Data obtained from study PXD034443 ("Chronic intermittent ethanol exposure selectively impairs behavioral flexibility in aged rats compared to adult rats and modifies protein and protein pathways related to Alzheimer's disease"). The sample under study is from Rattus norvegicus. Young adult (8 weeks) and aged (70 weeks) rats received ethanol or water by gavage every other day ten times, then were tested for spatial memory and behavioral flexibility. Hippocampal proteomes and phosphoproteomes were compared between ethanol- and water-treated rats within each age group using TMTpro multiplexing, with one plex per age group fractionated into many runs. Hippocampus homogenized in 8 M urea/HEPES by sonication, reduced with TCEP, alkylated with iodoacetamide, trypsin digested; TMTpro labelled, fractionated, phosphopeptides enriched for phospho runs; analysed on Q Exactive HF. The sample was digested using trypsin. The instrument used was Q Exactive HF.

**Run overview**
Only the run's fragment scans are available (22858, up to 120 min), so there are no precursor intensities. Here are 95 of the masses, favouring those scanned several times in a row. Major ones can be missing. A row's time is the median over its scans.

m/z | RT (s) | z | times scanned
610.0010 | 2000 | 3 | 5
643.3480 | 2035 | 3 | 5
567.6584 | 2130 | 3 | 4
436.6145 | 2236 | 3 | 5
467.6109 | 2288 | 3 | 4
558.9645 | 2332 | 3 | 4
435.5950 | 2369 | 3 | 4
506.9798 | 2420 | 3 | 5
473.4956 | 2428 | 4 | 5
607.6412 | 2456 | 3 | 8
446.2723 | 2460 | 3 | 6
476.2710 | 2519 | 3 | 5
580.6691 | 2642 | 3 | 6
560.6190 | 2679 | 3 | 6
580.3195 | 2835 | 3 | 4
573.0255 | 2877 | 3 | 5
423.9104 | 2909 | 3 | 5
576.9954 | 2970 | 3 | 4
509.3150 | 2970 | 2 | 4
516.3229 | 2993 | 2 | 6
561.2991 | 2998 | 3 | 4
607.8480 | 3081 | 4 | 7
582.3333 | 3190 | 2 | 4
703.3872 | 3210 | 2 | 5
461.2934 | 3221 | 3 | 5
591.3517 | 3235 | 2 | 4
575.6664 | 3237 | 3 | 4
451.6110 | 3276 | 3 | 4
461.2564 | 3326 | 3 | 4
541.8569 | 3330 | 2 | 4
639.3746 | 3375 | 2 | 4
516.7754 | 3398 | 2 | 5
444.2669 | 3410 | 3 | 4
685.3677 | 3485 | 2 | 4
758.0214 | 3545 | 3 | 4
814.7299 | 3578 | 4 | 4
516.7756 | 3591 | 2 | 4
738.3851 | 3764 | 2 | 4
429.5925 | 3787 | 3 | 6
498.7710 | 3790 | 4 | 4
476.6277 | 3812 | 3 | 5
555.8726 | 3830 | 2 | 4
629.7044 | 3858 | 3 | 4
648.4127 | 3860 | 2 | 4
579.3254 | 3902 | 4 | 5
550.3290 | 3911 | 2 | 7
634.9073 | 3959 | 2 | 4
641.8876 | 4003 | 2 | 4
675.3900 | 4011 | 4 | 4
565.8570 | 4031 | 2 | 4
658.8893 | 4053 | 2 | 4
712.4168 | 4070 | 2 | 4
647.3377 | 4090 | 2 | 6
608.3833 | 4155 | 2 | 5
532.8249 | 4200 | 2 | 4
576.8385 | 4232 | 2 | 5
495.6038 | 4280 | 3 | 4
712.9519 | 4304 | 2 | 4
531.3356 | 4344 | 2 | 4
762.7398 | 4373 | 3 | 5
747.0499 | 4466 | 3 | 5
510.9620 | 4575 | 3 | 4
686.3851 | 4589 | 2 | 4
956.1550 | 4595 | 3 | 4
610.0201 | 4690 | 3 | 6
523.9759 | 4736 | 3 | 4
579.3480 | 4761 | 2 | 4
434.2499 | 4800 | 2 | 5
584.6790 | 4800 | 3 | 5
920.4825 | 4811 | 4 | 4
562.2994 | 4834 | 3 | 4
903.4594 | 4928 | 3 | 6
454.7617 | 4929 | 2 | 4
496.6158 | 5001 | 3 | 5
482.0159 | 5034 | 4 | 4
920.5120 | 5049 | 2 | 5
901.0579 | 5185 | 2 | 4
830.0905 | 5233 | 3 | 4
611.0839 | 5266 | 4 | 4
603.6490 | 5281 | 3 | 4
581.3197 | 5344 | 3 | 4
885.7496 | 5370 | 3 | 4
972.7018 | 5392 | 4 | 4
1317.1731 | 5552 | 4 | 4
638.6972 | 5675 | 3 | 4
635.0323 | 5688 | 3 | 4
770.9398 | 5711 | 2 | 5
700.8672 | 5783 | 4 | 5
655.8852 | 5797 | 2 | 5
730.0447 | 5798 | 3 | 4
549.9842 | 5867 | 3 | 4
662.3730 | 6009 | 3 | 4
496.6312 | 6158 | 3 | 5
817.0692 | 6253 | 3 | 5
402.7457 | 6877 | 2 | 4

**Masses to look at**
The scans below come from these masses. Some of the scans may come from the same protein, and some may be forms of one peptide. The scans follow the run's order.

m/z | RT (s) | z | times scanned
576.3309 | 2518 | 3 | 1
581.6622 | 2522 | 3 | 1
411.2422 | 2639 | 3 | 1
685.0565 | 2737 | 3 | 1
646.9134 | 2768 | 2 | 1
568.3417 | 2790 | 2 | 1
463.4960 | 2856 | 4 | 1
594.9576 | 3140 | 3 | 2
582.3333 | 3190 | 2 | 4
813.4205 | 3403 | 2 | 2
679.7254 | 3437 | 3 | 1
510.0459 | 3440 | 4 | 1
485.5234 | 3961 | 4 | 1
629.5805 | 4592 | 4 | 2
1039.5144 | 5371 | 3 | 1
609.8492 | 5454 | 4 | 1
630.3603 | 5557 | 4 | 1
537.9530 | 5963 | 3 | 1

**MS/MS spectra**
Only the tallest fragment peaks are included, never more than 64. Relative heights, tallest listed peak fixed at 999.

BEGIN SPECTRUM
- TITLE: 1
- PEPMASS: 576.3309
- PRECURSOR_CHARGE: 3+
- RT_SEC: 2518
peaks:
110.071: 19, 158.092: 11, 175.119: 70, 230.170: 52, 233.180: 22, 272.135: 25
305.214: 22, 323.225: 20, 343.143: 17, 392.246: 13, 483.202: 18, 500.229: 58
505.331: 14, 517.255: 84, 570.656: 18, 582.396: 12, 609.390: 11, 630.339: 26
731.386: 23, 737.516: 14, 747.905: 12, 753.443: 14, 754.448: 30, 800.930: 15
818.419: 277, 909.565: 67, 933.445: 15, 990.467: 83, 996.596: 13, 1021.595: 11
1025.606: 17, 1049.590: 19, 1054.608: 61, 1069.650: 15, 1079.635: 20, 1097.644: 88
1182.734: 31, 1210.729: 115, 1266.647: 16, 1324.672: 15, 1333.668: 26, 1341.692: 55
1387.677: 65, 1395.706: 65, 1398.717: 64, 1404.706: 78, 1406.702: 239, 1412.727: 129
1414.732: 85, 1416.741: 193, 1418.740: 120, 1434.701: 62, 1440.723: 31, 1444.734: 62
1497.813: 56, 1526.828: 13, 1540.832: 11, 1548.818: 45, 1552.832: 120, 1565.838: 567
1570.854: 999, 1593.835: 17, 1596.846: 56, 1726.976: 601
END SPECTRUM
Peak labels: 175.12 y1 +R, 517.26 y4 +PMN, 630.34 y5 +L, 731.39 y6 +T, 818.42 y7 +S, 933.45 y8 +D, 990.47 y9 +G, 737.52 b1 +[+304.2071]-K[+304.2071], 909.57 b3 +GD, 996.60 b4 +S, 1097.64 b5 +T, 1210.73 b6 +L, 158.09 y1-NH3, 272.14 y2-NH3, 500.23 y4-NH3, 1079.64 b5-H2O, 1069.65 a5, 1182.73 a6, 570.66 parent-NH3+++, 1726.98 parent, 305.21 tag ion
Assignment: [+304.2071]-K[+304.2071]GDSTLPMNR (99%)

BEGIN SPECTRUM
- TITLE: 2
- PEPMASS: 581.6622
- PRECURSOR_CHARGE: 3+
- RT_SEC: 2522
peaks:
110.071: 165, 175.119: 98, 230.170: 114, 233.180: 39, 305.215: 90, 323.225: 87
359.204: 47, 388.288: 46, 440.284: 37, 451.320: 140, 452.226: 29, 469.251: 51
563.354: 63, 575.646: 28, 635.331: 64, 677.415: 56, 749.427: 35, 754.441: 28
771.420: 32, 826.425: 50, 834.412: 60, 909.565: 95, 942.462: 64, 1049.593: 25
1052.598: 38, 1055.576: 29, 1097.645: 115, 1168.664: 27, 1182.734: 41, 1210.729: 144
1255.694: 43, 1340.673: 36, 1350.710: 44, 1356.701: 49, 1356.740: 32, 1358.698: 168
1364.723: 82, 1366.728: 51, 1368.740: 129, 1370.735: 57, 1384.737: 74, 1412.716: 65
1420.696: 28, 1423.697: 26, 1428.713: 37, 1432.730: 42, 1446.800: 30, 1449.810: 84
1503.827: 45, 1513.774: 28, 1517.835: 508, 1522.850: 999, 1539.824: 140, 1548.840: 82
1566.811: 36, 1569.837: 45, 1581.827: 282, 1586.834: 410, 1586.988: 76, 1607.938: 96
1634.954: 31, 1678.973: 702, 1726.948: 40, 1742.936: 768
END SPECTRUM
Relative to scan 1, this peptide measures about 15.99 Da heavier. Recurring here: that scan's b3, b5, b6 and y1. Shifted by that mass: that scan's y7 to 834.41.
Peak labels: 175.12 y1 +R, 834.41 y7, 909.57 b3 +[+304.2071]-K[+304.2071]GD, 1097.65 b5 +ST, 1210.73 b6 +L, 469.25 y4-CH4SO, 942.46 y9-CH4SO, 1182.73 a6, 305.22 tag ion
Assignment: [+304.2071]-K[+304.2071]GDSTLPM[+15.9949]NR (90%)

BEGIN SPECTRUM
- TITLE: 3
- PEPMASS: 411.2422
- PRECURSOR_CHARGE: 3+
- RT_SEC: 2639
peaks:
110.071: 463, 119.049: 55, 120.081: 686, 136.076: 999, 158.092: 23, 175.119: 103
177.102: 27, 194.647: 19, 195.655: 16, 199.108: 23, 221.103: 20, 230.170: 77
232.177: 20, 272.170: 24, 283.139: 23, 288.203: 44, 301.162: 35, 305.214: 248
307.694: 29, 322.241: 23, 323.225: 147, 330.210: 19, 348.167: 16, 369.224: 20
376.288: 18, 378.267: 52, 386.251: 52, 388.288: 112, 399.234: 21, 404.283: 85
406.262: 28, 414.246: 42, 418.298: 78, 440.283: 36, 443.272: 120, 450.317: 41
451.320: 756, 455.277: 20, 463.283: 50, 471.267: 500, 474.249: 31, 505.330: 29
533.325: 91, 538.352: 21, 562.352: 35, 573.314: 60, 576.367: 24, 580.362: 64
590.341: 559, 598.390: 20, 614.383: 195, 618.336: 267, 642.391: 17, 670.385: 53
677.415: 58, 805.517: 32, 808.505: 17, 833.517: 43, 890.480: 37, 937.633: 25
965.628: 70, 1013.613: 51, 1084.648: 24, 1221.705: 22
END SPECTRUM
Peak labels: 451.32 y1 +K[+304.2071], 614.38 y2 +Y, 307.69 y2++, 301.16 b3 +RGS, 414.25 b4 +L, 471.27 b5 +G, 618.34 b6 +F, 386.25 a4, 443.27 a5, 590.34 a6, 120.08 imm(F), 136.08 imm(Y), 305.21 tag ion
Assignment: RGSLGFYK[+304.2071] (95%)

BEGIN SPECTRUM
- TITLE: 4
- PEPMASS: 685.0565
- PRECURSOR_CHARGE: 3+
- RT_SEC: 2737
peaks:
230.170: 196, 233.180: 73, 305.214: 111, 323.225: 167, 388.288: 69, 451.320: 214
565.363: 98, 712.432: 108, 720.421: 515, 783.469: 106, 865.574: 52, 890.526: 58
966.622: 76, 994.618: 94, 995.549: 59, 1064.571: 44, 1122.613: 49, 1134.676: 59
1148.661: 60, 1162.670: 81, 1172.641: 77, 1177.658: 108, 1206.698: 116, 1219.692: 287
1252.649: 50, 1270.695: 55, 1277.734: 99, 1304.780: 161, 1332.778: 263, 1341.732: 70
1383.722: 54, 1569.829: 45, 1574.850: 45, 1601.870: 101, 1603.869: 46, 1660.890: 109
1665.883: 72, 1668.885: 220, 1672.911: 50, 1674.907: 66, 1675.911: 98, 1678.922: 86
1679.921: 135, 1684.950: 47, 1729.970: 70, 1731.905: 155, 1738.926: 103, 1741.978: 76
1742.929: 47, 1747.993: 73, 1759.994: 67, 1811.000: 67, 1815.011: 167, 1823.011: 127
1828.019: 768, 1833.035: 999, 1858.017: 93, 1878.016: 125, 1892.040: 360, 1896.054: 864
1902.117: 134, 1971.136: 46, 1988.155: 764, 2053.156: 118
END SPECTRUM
Peak labels: 451.32 y1 +K[+304.2071], 565.36 y2 +N, 712.43 y3 +F, 783.47 y4 +A, 865.57 b2 +[+304.2071]-K[+304.2071]Q, 994.62 b3 +E, 1270.70 b5 +M[+15.9949]E, 1341.73 b6 +A, 995.55 y6-CH4SO, 1252.65 y8-CH4SO, 1206.70 b5-CH4SO, 1277.73 b6-CH4SO, 966.62 a3, 2053.16 parent, 305.21 tag ion
Assignment: [+304.2071]-K[+304.2071]QEM[+15.9949]EAFNK[+304.2071] (90%)

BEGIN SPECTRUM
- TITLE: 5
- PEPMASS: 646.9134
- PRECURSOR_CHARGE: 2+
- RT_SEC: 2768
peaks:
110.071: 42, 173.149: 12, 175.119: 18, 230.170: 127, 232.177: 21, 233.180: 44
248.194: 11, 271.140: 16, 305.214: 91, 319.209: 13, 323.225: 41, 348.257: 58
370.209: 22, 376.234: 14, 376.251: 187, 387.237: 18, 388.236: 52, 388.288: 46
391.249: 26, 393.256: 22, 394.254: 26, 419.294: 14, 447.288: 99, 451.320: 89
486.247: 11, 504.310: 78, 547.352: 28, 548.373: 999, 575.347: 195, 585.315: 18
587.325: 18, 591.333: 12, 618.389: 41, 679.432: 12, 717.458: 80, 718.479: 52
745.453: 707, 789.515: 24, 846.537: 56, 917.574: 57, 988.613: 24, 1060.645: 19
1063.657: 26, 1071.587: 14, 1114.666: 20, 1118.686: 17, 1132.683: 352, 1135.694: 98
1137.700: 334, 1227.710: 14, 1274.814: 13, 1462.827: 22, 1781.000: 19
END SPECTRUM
Peak labels: 451.32 y1 +K[+304.2071], 548.37 y2 +P, 718.48 y4 +AV, 789.52 y5 +A, 846.54 y6 +G, 917.57 y7 +A, 376.25 b1 +[+304.2071]-A, 447.29 b2 +A, 504.31 b3 +G, 575.35 b4 +A, 745.45 b6 +AV, 348.26 a1, 419.29 a2, 547.35 a4, 717.46 a6, 271.14 int. AGAA, 305.21 tag ion
Assignment: [+304.2071]-AAGAAVPK[+304.2071] (85%); other (15%)

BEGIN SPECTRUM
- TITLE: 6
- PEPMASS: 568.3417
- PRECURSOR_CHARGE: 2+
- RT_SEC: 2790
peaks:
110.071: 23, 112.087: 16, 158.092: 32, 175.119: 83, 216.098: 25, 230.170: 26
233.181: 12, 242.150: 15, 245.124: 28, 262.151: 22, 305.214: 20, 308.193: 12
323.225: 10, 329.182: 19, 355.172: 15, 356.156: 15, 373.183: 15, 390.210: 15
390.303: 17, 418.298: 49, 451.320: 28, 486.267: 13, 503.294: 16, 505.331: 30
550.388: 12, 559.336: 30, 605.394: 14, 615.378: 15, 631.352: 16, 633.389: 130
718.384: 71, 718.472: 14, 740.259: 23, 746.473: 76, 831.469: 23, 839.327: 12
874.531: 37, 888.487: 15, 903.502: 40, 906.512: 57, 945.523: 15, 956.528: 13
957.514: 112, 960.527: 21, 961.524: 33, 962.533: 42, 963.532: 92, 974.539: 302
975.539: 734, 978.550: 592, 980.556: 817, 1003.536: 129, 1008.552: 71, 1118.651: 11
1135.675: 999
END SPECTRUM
Peak labels: 175.12 y1 +R, 262.15 y2 +S, 390.21 y3 +Q, 503.29 y4 +L, 631.35 y5 +Q, 718.38 y6 +S, 418.30 b1 +[+304.2071]-L, 505.33 b2 +S, 633.39 b3 +Q, 746.47 b4 +L, 874.53 b5 +Q, 158.09 y1-NH3, 245.12 y2-NH3, 373.18 y3-NH3, 486.27 y4-NH3, 615.38 b3-H2O, 390.30 a1, 605.39 a3, 559.34 parent-H2O++, 1135.68 parent, 112.09 imm(R-NH3), 305.21 tag ion
Assignment: [+304.2071]-LSQLQSR (90%)

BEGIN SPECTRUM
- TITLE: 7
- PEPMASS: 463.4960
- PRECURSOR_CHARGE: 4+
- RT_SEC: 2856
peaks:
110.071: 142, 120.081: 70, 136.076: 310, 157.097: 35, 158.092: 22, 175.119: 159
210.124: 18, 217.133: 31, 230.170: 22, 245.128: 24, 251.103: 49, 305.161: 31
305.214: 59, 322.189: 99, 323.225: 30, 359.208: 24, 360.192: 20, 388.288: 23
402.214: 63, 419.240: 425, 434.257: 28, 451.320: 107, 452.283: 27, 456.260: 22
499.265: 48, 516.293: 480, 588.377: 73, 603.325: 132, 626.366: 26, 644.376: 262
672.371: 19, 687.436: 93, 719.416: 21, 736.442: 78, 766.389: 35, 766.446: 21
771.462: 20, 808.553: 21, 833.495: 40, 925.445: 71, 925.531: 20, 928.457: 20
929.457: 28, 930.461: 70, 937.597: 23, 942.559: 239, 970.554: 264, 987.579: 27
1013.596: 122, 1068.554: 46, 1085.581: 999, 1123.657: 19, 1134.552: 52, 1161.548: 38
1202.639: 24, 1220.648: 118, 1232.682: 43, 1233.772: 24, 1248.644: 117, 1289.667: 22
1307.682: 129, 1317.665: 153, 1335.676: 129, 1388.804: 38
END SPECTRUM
Peak labels: 175.12 y1 +R, 322.19 y2 +F, 419.24 y3 +P, 210.12 y3++, 516.29 y4 +P, 603.33 y5 +S, 766.39 y6 +Y, 452.28 b1 +[+304.2071]-F, 736.44 b3 +QR, 833.50 b4 +P, 970.55 b5 +H, 1085.58 b6 +D, 1248.64 b7 +Y, 1335.68 b8 +S, 158.09 y1-NH3, 305.16 y2-NH3, 402.21 y3-NH3, 499.27 y4-NH3, 719.42 b3-NH3, 1068.55 b6-NH3, 1317.67 b8-H2O, 942.56 a5, 1220.65 a7, 1307.68 a8, 217.13 int. PF-CO, 245.13 int. PF, 251.10 int. YS, 110.07 imm(H), 120.08 imm(F), 136.08 imm(Y), 305.21 tag ion
Assignment: [+304.2071]-FQRPHDYSPPFR (99%)

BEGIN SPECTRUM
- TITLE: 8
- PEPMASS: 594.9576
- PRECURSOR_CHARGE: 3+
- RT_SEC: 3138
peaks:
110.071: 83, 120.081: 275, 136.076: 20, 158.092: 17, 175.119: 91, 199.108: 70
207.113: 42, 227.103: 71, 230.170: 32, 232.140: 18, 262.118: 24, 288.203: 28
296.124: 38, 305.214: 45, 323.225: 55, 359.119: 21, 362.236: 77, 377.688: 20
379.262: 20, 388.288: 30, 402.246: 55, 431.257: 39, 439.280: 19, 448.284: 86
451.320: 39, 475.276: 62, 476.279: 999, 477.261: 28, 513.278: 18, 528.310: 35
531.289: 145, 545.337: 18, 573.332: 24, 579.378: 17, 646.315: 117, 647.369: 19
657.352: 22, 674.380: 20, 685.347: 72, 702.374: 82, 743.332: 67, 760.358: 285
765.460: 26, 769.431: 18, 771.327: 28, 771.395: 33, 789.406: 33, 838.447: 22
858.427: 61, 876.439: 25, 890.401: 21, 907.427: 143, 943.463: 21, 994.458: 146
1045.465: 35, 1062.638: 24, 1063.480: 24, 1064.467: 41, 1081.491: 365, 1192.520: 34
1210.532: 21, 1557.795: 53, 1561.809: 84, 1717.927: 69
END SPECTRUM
Peak labels: 175.12 y1 +R, 288.20 y2 +L, 402.25 y3 +N, 531.29 y4 +E, 646.32 y5 +D, 760.36 y6 +N, 907.43 y7 +F, 994.46 y8 +S, 1081.49 y9 +S, 1210.53 y10 +E, 362.24 b1 +[+304.2071]-G, 476.28 b2 +N, 573.33 b3 +P, 702.37 b4 +E, 789.41 b5 +S, 876.44 b6 +S, 158.09 y1-NH3, 513.28 y4-H2O, 743.33 y6-NH3, 890.40 y7-NH3, 1063.48 y9-H2O, 1064.47 y9-NH3, 1192.52 y10-H2O, 685.35 b4-NH3, 771.40 b5-H2O, 858.43 b6-H2O, 448.28 a2, 545.34 a3, 674.38 a4, 199.11 int. PE-CO, 227.10 int. PE, 262.12 int. FN, 359.12 int. NDE, 120.08 imm(F), 305.21 tag ion
Assignment: [+304.2071]-GNPESSFNDENLR (99%)

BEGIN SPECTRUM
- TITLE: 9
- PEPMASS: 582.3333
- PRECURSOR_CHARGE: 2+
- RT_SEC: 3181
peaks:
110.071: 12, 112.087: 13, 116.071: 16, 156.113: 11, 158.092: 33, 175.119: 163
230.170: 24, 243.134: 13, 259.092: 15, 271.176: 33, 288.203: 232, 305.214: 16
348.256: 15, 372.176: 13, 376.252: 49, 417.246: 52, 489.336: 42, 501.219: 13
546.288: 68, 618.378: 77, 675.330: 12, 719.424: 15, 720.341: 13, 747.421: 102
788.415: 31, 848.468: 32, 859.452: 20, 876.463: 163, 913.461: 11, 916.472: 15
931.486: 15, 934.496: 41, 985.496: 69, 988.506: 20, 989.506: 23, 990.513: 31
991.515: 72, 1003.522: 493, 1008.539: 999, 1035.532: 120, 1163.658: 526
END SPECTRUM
Peak labels: 175.12 y1 +R, 288.20 y2 +I, 417.25 y3 +E, 546.29 y4 +E, 675.33 y5 +E, 788.42 y6 +L, 376.25 b1 +[+304.2071]-A, 489.34 b2 +L, 618.38 b3 +E, 747.42 b4 +E, 876.46 b5 +E, 158.09 y1-NH3, 271.18 y2-NH3, 348.26 a1, 719.42 a4, 848.47 a5, 1163.66 parent, 372.18 int. LEE, 501.22 int. LEEE, 112.09 imm(R-NH3), 305.21 tag ion
Assignment: [+304.2071]-ALEEEIR (99%)

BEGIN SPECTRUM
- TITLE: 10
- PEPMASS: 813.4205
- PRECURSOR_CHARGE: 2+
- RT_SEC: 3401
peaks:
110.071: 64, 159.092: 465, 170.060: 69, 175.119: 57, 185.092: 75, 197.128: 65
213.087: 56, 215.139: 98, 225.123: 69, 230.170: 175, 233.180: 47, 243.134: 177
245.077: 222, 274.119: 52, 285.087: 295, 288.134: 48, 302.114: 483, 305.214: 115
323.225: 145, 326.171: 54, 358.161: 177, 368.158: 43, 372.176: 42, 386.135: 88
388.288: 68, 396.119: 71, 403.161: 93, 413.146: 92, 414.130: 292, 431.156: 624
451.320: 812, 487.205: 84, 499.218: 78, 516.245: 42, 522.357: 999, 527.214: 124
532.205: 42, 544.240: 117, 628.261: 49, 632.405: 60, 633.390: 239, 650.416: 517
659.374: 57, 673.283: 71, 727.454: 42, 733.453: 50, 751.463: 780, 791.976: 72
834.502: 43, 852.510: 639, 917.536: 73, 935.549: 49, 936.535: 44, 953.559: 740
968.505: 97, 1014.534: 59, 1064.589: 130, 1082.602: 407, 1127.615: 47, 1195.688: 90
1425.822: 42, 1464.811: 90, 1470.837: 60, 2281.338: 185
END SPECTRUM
Peak labels: 451.32 y1 +K[+304.2071], 522.36 y2 +A, 650.42 y3 +Q, 751.46 y4 +T, 852.51 y5 +T, 953.56 y6 +T, 1082.60 y7 +E, 1195.69 y8 +L, 302.11 b2 +WD, 431.16 b3 +E, 544.24 b4 +L, 673.28 b5 +E, 632.41 y3-H2O, 633.39 y3-NH3, 733.45 y4-H2O, 834.50 y5-H2O, 935.55 y6-H2O, 936.54 y6-NH3, 1064.59 y7-H2O, 413.15 b3-H2O, 274.12 a2, 403.16 a3, 516.25 a4, 215.14 int. EL-CO, 225.12 int. EL-H2O, 243.13 int. EL, 245.08 int. DE, 358.16 int. DEL, 372.18 int. ELE, 487.21 int. DELE, 159.09 imm(W), 305.21 tag ion
Assignment: WDELETTTQAK[+304.2071] (99%)

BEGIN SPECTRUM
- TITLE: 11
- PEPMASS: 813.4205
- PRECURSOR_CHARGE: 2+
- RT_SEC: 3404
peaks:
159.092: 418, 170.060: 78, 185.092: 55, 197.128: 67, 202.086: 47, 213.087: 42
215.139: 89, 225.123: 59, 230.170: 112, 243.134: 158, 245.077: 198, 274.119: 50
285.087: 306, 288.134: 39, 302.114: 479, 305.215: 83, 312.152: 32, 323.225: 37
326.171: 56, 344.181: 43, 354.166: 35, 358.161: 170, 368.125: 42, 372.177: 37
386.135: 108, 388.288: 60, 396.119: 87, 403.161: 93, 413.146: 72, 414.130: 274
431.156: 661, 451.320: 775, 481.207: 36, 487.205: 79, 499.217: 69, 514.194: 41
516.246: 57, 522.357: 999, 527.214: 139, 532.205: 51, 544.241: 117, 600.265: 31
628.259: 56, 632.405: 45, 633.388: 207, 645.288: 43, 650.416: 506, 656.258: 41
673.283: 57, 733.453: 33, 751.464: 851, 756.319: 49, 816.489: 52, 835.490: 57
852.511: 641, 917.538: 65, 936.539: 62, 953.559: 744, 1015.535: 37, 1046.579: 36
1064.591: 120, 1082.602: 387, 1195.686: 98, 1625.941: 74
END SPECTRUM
Same precursor as scan 10 and at about the same time. Recurring here: scan 10's y1, y2, y3, y4, y5, y6, y7 and y8.
Peak labels: 451.32 y1 +K[+304.2071], 522.36 y2 +A, 650.42 y3 +Q, 751.46 y4 +T, 852.51 y5 +T, 953.56 y6 +T, 1082.60 y7 +E, 1195.69 y8 +L, 302.11 b2 +WD, 431.16 b3 +E, 544.24 b4 +L, 673.28 b5 +E, 632.41 y3-H2O, 633.39 y3-NH3, 733.45 y4-H2O, 835.49 y5-NH3, 936.54 y6-NH3, 1064.59 y7-H2O, 413.15 b3-H2O, 756.32 b6-H2O, 274.12 a2, 403.16 a3, 516.25 a4, 645.29 a5, 215.14 int. EL-CO, 225.12 int. EL-H2O, 243.13 int. EL, 245.08 int. DE, 326.17 int. LET-H2O, 344.18 int. LET, 354.17 int. ELE-H2O, 358.16 int. DEL, 372.18 int. ELE, 487.21 int. DELE, 159.09 imm(W), 305.22 tag ion
Assignment: WDELETTTQAK[+304.2071] (99%)

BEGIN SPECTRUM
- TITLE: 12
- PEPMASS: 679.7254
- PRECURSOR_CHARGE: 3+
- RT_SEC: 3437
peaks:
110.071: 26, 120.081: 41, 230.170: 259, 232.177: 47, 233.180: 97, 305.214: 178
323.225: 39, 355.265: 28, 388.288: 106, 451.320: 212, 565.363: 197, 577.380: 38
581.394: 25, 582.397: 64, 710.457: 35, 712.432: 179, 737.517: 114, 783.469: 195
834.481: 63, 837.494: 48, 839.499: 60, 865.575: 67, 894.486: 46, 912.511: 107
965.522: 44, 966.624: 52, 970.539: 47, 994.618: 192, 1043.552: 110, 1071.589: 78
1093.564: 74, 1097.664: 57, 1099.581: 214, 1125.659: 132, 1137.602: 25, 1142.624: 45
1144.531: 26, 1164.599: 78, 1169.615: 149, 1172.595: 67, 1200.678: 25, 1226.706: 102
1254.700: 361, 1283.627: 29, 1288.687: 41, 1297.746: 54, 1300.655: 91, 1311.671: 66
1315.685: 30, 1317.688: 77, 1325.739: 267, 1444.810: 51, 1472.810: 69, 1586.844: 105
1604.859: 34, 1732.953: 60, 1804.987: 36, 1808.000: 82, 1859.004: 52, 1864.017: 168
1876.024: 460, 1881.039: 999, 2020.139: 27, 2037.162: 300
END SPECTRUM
Compared with scan 4, this peptide measures about 15.99 Da lighter. The peaks in common include scan 4's b2, b3, y1, y2, y3 and y4. Moved by the same mass: that scan's b5 to 1254.70, b6 to 1325.74.
Peak labels: 451.32 y1 +K[+304.2071], 565.36 y2 +N, 712.43 y3 +F, 783.47 y4 +A, 912.51 y5 +E, 1043.55 y6 +M, 1172.60 y7 +E, 1300.66 y8 +Q, 737.52 b1 +[+304.2071]-K[+304.2071], 865.58 b2 +Q, 994.62 b3 +E, 1125.66 b4 +M, 1254.70 b5 +E, 1325.74 b6 +A, 1472.81 b7 +F, 1586.84 b8 +N, 1283.63 y8-NH3, 966.62 a3, 1097.66 a4, 1226.71 a5, 1297.75 a6, 1444.81 a7, 2037.16 parent, 120.08 imm(F), 305.21 tag ion
Assignment: [+304.2071]-K[+304.2071]QEMEAFNK[+304.2071] (99%)

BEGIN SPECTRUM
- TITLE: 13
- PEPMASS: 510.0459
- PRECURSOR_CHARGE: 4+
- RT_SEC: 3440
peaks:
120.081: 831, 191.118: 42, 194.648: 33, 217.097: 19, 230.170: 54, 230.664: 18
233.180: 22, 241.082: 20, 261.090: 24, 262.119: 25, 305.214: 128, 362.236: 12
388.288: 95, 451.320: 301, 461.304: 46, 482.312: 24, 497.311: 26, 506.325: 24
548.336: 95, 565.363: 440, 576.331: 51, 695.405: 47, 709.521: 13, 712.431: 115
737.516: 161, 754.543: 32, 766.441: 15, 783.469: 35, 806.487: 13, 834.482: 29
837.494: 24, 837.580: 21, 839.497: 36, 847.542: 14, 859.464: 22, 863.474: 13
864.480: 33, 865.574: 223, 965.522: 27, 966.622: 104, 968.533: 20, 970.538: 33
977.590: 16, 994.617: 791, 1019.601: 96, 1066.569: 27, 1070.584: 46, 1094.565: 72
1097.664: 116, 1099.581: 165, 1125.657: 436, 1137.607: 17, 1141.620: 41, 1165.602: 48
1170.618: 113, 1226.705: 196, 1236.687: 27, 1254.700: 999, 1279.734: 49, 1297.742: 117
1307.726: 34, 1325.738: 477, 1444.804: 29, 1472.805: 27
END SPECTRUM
Same neutral mass as scan 12, in a different charge state and at about the same time. Recurring here: that scan's b4, b5, b6, b7, y1, y2, y3 and y4.
Peak labels: 451.32 y1 +K[+304.2071], 565.36 y2 +N, 712.43 y3 +F, 783.47 y4 +A, 737.52 b1 +[+304.2071]-K[+304.2071], 865.57 b2 +Q, 994.62 b3 +E, 1125.66 b4 +M, 1254.70 b5 +E, 1325.74 b6 +A, 1472.81 b7 +F, 548.34 y2-NH3, 695.41 y3-NH3, 766.44 y4-NH3, 977.59 b3-NH3, 1236.69 b5-H2O, 1307.73 b6-H2O, 709.52 a1, 837.58 a2, 966.62 a3, 1097.66 a4, 1226.71 a5, 1297.74 a6, 1444.80 a7, 261.09 int. EM, 262.12 int. FN, 120.08 imm(F), 305.21 tag ion
Assignment: [+304.2071]-K[+304.2071]QEMEAFNK[+304.2071] (99%)

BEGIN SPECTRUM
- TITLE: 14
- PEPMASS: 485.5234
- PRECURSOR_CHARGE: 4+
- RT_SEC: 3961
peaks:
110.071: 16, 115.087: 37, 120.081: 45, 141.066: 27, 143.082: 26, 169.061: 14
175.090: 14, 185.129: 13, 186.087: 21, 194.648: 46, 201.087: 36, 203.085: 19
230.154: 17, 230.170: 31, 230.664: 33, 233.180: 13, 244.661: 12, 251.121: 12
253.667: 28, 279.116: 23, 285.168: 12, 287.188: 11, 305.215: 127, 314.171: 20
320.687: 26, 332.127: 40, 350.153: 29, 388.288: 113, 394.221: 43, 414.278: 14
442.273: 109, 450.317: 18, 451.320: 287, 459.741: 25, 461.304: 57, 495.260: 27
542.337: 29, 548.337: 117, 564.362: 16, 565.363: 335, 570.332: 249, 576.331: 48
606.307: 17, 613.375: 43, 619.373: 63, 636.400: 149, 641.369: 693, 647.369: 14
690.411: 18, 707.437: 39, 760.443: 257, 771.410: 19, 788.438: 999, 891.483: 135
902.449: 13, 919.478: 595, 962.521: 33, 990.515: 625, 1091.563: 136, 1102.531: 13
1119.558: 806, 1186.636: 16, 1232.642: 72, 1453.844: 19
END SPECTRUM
Peak labels: 451.32 y1 +K[+304.2071], 565.36 y2 +N, 636.40 y3 +A, 707.44 y4 +A, 442.27 b1 +[+304.2071]-H, 570.33 b2 +Q, 641.37 b3 +A, 788.44 b4 +F, 919.48 b5 +M, 990.52 b6 +A, 1119.56 b7 +E, 1232.64 b8 +L, 548.34 y2-NH3, 619.37 y3-NH3, 690.41 y4-NH3, 771.41 b4-NH3, 902.45 b5-NH3, 1102.53 b7-NH3, 414.28 a1, 542.34 a2, 613.38 a3, 760.44 a4, 891.48 a5, 962.52 a6, 1091.56 a7, 115.09 int. AA-CO, 143.08 int. AA, 175.09 int. MA-CO, 185.13 int. LA, 186.09 int. AN, 201.09 int. AE, 203.09 int. MA, 251.12 int. FM-CO, 279.12 int. FM, 314.17 int. AEL, 332.13 int. MAE, 350.15 int. AFM, 110.07 imm(H), 120.08 imm(F), 305.22 tag ion
Assignment: [+304.2071]-HQAFMAELAANK[+304.2071] (99%)

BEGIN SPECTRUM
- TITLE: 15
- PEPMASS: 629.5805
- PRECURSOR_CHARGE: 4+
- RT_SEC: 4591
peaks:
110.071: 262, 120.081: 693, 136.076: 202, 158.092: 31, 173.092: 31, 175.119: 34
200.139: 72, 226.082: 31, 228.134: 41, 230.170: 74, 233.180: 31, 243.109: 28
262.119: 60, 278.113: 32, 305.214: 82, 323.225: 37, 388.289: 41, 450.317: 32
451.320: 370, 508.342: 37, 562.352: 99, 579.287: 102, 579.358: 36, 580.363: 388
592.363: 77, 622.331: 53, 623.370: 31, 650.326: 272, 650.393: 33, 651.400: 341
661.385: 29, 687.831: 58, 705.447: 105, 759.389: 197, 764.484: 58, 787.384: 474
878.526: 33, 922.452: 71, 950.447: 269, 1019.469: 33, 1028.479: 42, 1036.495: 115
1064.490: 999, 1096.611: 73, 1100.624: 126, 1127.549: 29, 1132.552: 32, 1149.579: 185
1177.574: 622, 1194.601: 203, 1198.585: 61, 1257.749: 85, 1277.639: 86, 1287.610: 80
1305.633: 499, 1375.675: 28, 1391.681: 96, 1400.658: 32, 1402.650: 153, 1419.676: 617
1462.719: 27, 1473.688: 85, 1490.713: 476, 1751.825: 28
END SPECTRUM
Peak labels: 451.32 y1 +K[+304.2071], 580.36 y2 +E, 651.40 y3 +A, 764.48 y4 +L, 878.53 y5 +N, 579.29 b2 +[+304.2071]-C[+57.0215]N, 650.33 b3 +A, 787.38 b4 +H, 950.45 b5 +Y, 1064.49 b6 +N, 1177.57 b7 +L, 1305.63 b8 +Q, 1419.68 b9 +N, 1490.71 b10 +A, 1751.83 b12 +FN, 562.35 y2-H2O, 1402.65 b9-NH3, 1473.69 b10-NH3, 622.33 a3, 759.39 a4, 922.45 a5, 1036.50 a6, 1149.58 a7, 1277.64 a8, 1391.68 a9, 1462.72 a10, 200.14 int. NL-CO, 228.13 int. NL, 243.11 int. QN, 262.12 int. FN, 278.11 int. YN, 110.07 imm(H), 120.08 imm(F), 136.08 imm(Y), 305.21 tag ion
Assignment: [+304.2071]-C[+57.0215]NAHYNLQNAFNLAEK[+304.2071] (99%)

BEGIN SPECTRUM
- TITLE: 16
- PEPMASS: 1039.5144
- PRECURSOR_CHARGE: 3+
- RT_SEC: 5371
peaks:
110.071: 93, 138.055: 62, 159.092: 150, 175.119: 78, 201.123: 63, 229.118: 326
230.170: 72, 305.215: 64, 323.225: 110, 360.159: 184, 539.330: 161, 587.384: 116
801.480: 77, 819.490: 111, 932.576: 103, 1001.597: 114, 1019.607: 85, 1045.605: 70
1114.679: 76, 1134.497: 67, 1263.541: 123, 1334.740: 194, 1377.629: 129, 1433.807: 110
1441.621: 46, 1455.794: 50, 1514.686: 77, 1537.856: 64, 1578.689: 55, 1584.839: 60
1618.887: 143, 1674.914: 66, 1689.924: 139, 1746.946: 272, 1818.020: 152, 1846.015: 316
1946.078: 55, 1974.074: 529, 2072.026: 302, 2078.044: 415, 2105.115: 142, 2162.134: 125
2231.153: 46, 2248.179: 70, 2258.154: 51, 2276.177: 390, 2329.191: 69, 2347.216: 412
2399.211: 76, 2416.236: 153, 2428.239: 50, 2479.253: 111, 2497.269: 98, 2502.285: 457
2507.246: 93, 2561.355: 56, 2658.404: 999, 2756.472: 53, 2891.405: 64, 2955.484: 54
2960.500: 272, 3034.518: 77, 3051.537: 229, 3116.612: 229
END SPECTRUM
Peak labels: 175.12 y1 +R, 1441.62 y11, 819.49 b6, 932.58 b7 +L, 1019.61 b8 +S, 1537.86 b12, 1674.91 b13 +H, 801.48 b6-H2O, 1001.60 b8-H2O, 1114.68 b9-H2O, 110.07 imm(H), 159.09 imm(W), 305.22 tag ion
Assignment: [+304.2071]-AALTSALSIQNYHLEC[+57.0215]TETQ[+0.9840]AWM[+15.9949]R selected as M+1 (60%); [+304.2071]-AALTSALSIQNYHLEC[+57.0215]TETQAWM[+15.9949]R selected as M+2 (10%); other (30%)

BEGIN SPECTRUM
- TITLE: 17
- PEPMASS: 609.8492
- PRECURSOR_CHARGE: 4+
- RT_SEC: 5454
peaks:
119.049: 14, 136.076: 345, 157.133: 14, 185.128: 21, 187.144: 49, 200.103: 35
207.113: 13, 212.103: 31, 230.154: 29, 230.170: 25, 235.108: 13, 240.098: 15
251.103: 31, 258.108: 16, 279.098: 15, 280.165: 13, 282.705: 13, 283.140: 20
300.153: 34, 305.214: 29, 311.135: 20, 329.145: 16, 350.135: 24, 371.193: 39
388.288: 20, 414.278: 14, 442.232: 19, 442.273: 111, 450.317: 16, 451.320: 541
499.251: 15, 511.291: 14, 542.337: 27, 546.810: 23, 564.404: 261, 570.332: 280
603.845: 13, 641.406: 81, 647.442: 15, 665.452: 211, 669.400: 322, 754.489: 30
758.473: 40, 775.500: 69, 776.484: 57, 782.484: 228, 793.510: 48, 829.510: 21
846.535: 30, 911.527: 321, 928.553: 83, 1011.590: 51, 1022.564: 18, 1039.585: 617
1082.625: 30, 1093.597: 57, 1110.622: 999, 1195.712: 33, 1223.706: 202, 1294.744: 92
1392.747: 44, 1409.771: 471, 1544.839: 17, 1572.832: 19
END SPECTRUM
Peak labels: 451.32 y1 +K[+304.2071], 564.40 y2 +I, 282.71 y2++, 665.45 y3 +T, 793.51 y4 +Q, 442.27 b1 +[+304.2071]-H, 570.33 b2 +Q, 669.40 b3 +V, 782.48 b4 +L, 911.53 b5 +E, 1039.59 b6 +Q, 1110.62 b7 +A, 1223.71 b8 +L, 1294.74 b9 +A, 1409.77 b10 +D, 1572.83 b11 +Y, 647.44 y3-H2O, 775.50 y4-H2O, 776.48 y4-NH3, 846.54 y5-H2O, 1022.56 b6-NH3, 511.29 b6-H2O++, 1093.60 b7-NH3, 546.81 b7-H2O++, 603.85 b8-NH3++, 1392.75 b10-NH3, 414.28 a1, 542.34 a2, 641.41 a3, 754.49 a4, 1011.59 a6, 1082.63 a7, 1195.71 a8, 1544.84 a11, 157.13 int. AL-CO, 185.13 int. AL, 200.10 int. QA, 207.11 int. YA-CO, 235.11 int. YA, 240.10 int. EQ-H2O, 251.10 int. DY-CO, 258.11 int. EQ, 279.10 int. DY, 300.15 int. LAD, 311.14 int. EQA-H2O, 329.15 int. EQA, 350.14 int. ADY, 371.19 int. LEQ, 442.23 int. LEQA, 136.08 imm(Y), 305.21 tag ion
Assignment: [+304.2071]-HQVLEQALADYAQTIK[+304.2071] (99%)

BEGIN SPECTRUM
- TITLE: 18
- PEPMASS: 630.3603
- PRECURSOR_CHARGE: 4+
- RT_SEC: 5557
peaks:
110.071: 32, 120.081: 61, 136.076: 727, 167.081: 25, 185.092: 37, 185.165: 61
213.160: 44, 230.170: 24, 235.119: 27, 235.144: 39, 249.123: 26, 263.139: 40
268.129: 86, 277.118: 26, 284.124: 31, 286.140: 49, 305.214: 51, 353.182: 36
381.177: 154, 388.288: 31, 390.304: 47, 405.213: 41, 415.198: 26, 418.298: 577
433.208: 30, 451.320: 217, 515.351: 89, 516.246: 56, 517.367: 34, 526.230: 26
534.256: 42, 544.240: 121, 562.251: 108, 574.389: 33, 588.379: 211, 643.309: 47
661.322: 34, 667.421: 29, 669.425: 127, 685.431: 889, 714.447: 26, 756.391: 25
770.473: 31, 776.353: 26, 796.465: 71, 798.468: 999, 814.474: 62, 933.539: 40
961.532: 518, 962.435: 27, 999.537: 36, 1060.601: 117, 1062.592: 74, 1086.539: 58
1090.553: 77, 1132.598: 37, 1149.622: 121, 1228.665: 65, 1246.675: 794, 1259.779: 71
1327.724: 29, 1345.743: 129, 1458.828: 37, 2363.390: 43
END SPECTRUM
Peak labels: 451.32 y1 +K[+304.2071], 588.38 y2 +H, 685.43 y3 +P, 814.47 y4 +E, 1062.59 y6 +TF, 1149.62 y7 +S, 1246.68 y8 +P, 1345.74 y9 +V, 1458.83 y10 +L, 418.30 b1 +[+304.2071]-L, 515.35 b2 +P, 669.43 b4 +PG, 798.47 b5 +E, 961.53 b6 +Y, 1060.60 b7 +V, 667.42 y3-H2O, 796.47 y4-H2O, 1132.60 y7-NH3, 1228.67 y8-H2O, 1327.72 y9-H2O, 390.30 a1, 770.47 a5, 933.54 a6, 167.08 int. PS-H2O, 185.09 int. PS, 185.17 int. VL-CO, 213.16 int. VL, 235.12 int. PH, 235.14 int. YV-CO, 249.12 int. TF, 263.14 int. YV, 268.13 int. PST-H2O, 277.12 int. FE, 284.12 int. PGE, 286.14 int. PST, 381.18 int. PPGE, 433.21 int. PSTF, 544.24 int. PPGEY, 562.25 int. PSTFE, 643.31 int. PPGEYV, 110.07 imm(H), 120.08 imm(F), 136.08 imm(Y), 305.21 tag ion
Assignment: [+304.2071]-LPPGEYVLVPSTFEPHK[+304.2071] (98%)

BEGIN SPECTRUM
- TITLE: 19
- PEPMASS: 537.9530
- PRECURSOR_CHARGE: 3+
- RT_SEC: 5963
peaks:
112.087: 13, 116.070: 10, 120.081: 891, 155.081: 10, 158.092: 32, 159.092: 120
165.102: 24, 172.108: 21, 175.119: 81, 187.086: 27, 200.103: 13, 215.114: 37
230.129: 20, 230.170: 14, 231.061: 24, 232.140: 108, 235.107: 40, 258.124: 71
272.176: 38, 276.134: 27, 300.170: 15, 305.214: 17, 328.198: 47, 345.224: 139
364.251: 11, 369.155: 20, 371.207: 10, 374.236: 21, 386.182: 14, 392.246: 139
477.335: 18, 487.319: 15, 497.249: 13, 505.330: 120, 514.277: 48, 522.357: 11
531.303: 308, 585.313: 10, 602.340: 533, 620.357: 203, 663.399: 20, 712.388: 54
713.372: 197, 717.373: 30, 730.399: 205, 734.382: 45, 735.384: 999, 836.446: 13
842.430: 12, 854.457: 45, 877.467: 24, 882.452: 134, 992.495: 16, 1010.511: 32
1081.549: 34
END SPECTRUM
Peak labels: 175.12 y1 +R, 232.14 y2 +G, 345.22 y3 +L, 531.30 y4 +W, 602.34 y5 +A, 730.40 y6 +Q, 877.47 y7 +F, 992.50 y8 +D, 392.25 b1 +[+304.2071]-S, 505.33 b2 +L, 620.36 b3 +D, 735.38 b4 +D, 882.45 b5 +F, 1010.51 b6 +Q, 1081.55 b7 +A, 158.09 y1-NH3, 215.11 y2-NH3, 328.20 y3-NH3, 514.28 y4-NH3, 585.31 y5-NH3, 713.37 y6-NH3, 487.32 b2-H2O, 717.37 b4-H2O, 364.25 a1, 477.34 a2, 854.46 a5, 172.11 int. QA-CO, 200.10 int. QA, 230.13 int. AW-CO, 231.06 int. DD, 258.12 int. AW, 272.18 int. WL-CO, 276.13 int. FQ, 300.17 int. WL, 371.21 int. AWL, 386.18 int. QAW, 112.09 imm(R-NH3), 120.08 imm(F), 159.09 imm(W), 305.21 tag ion
Assignment: [+304.2071]-SLDDFQAWLGR (99%)

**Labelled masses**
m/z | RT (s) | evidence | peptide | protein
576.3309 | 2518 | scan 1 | [+304.2071]-K[+304.2071]GDSTLPMNR | Grin2a
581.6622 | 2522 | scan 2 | [+304.2071]-K[+304.2071]GDSTLPM[+15.9949]NR | Grin2a
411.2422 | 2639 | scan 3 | RGSLGFYK[+304.2071] | Sptbn2
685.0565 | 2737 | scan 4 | [+304.2071]-K[+304.2071]QEM[+15.9949]EAFNK[+304.2071] | Sptbn2
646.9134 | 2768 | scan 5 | [+304.2071]-AAGAAVPK[+304.2071] | -
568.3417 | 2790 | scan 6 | [+304.2071]-LSQLQSR | Sptbn2
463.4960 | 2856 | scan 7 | [+304.2071]-FQRPHDYSPPFR | Grin2a
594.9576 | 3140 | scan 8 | [+304.2071]-GNPESSFNDENLR | Cyp2d4 (or a close relative)
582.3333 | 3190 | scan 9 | [+304.2071]-ALEEEIR | Sptbn2
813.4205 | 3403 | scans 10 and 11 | WDELETTTQAK[+304.2071] | Sptbn2
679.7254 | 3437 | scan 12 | [+304.2071]-K[+304.2071]QEMEAFNK[+304.2071] | Sptbn2
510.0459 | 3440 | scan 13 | [+304.2071]-K[+304.2071]QEMEAFNK[+304.2071] | Sptbn2
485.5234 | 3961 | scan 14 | [+304.2071]-HQAFMAELAANK[+304.2071] | Sptbn2
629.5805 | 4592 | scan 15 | [+304.2071]-C[+57.0215]NAHYNLQNAFNLAEK[+304.2071] | Sptbn2
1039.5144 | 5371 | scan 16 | [+304.2071]-AALTSALSIQNYHLEC[+57.0215]TETQ[+0.9840]AWM[+15.9949]R selected as M+1 (uncertain) | Sptbn2, if the peptide is right
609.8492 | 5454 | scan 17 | [+304.2071]-HQVLEQALADYAQTIK[+304.2071] | Sptbn2
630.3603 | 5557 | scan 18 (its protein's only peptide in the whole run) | [+304.2071]-LPPGEYVLVPSTFEPHK[+304.2071] | Capn2 (rests on one peptide)
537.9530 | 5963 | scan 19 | [+304.2071]-SLDDFQAWLGR | Sptbn2

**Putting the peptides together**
- Scans 1, 2 and 7: 2 peptides of Glutamate receptor ionotropic, NMDA 2A (Grin2a, Q00959). These scans cover residues 670-681 and 1160-1169 of its 1464 residues.
- Scans 3, 4, 6, 9, 10, 11, 12, 13, 14, 15, 17 and 19: 9 peptides of Spectrin beta chain, non-erythrocytic 2 (Sptbn2, Q9QWN8). These scans cover residues 231-246, 791-797, 1073-1083, 1319-1330, 1365-1375, 1630-1645, 1988-1994, 2228-2236 and 2252-2259 of its 2388 residues. Scan 16 may belong here too.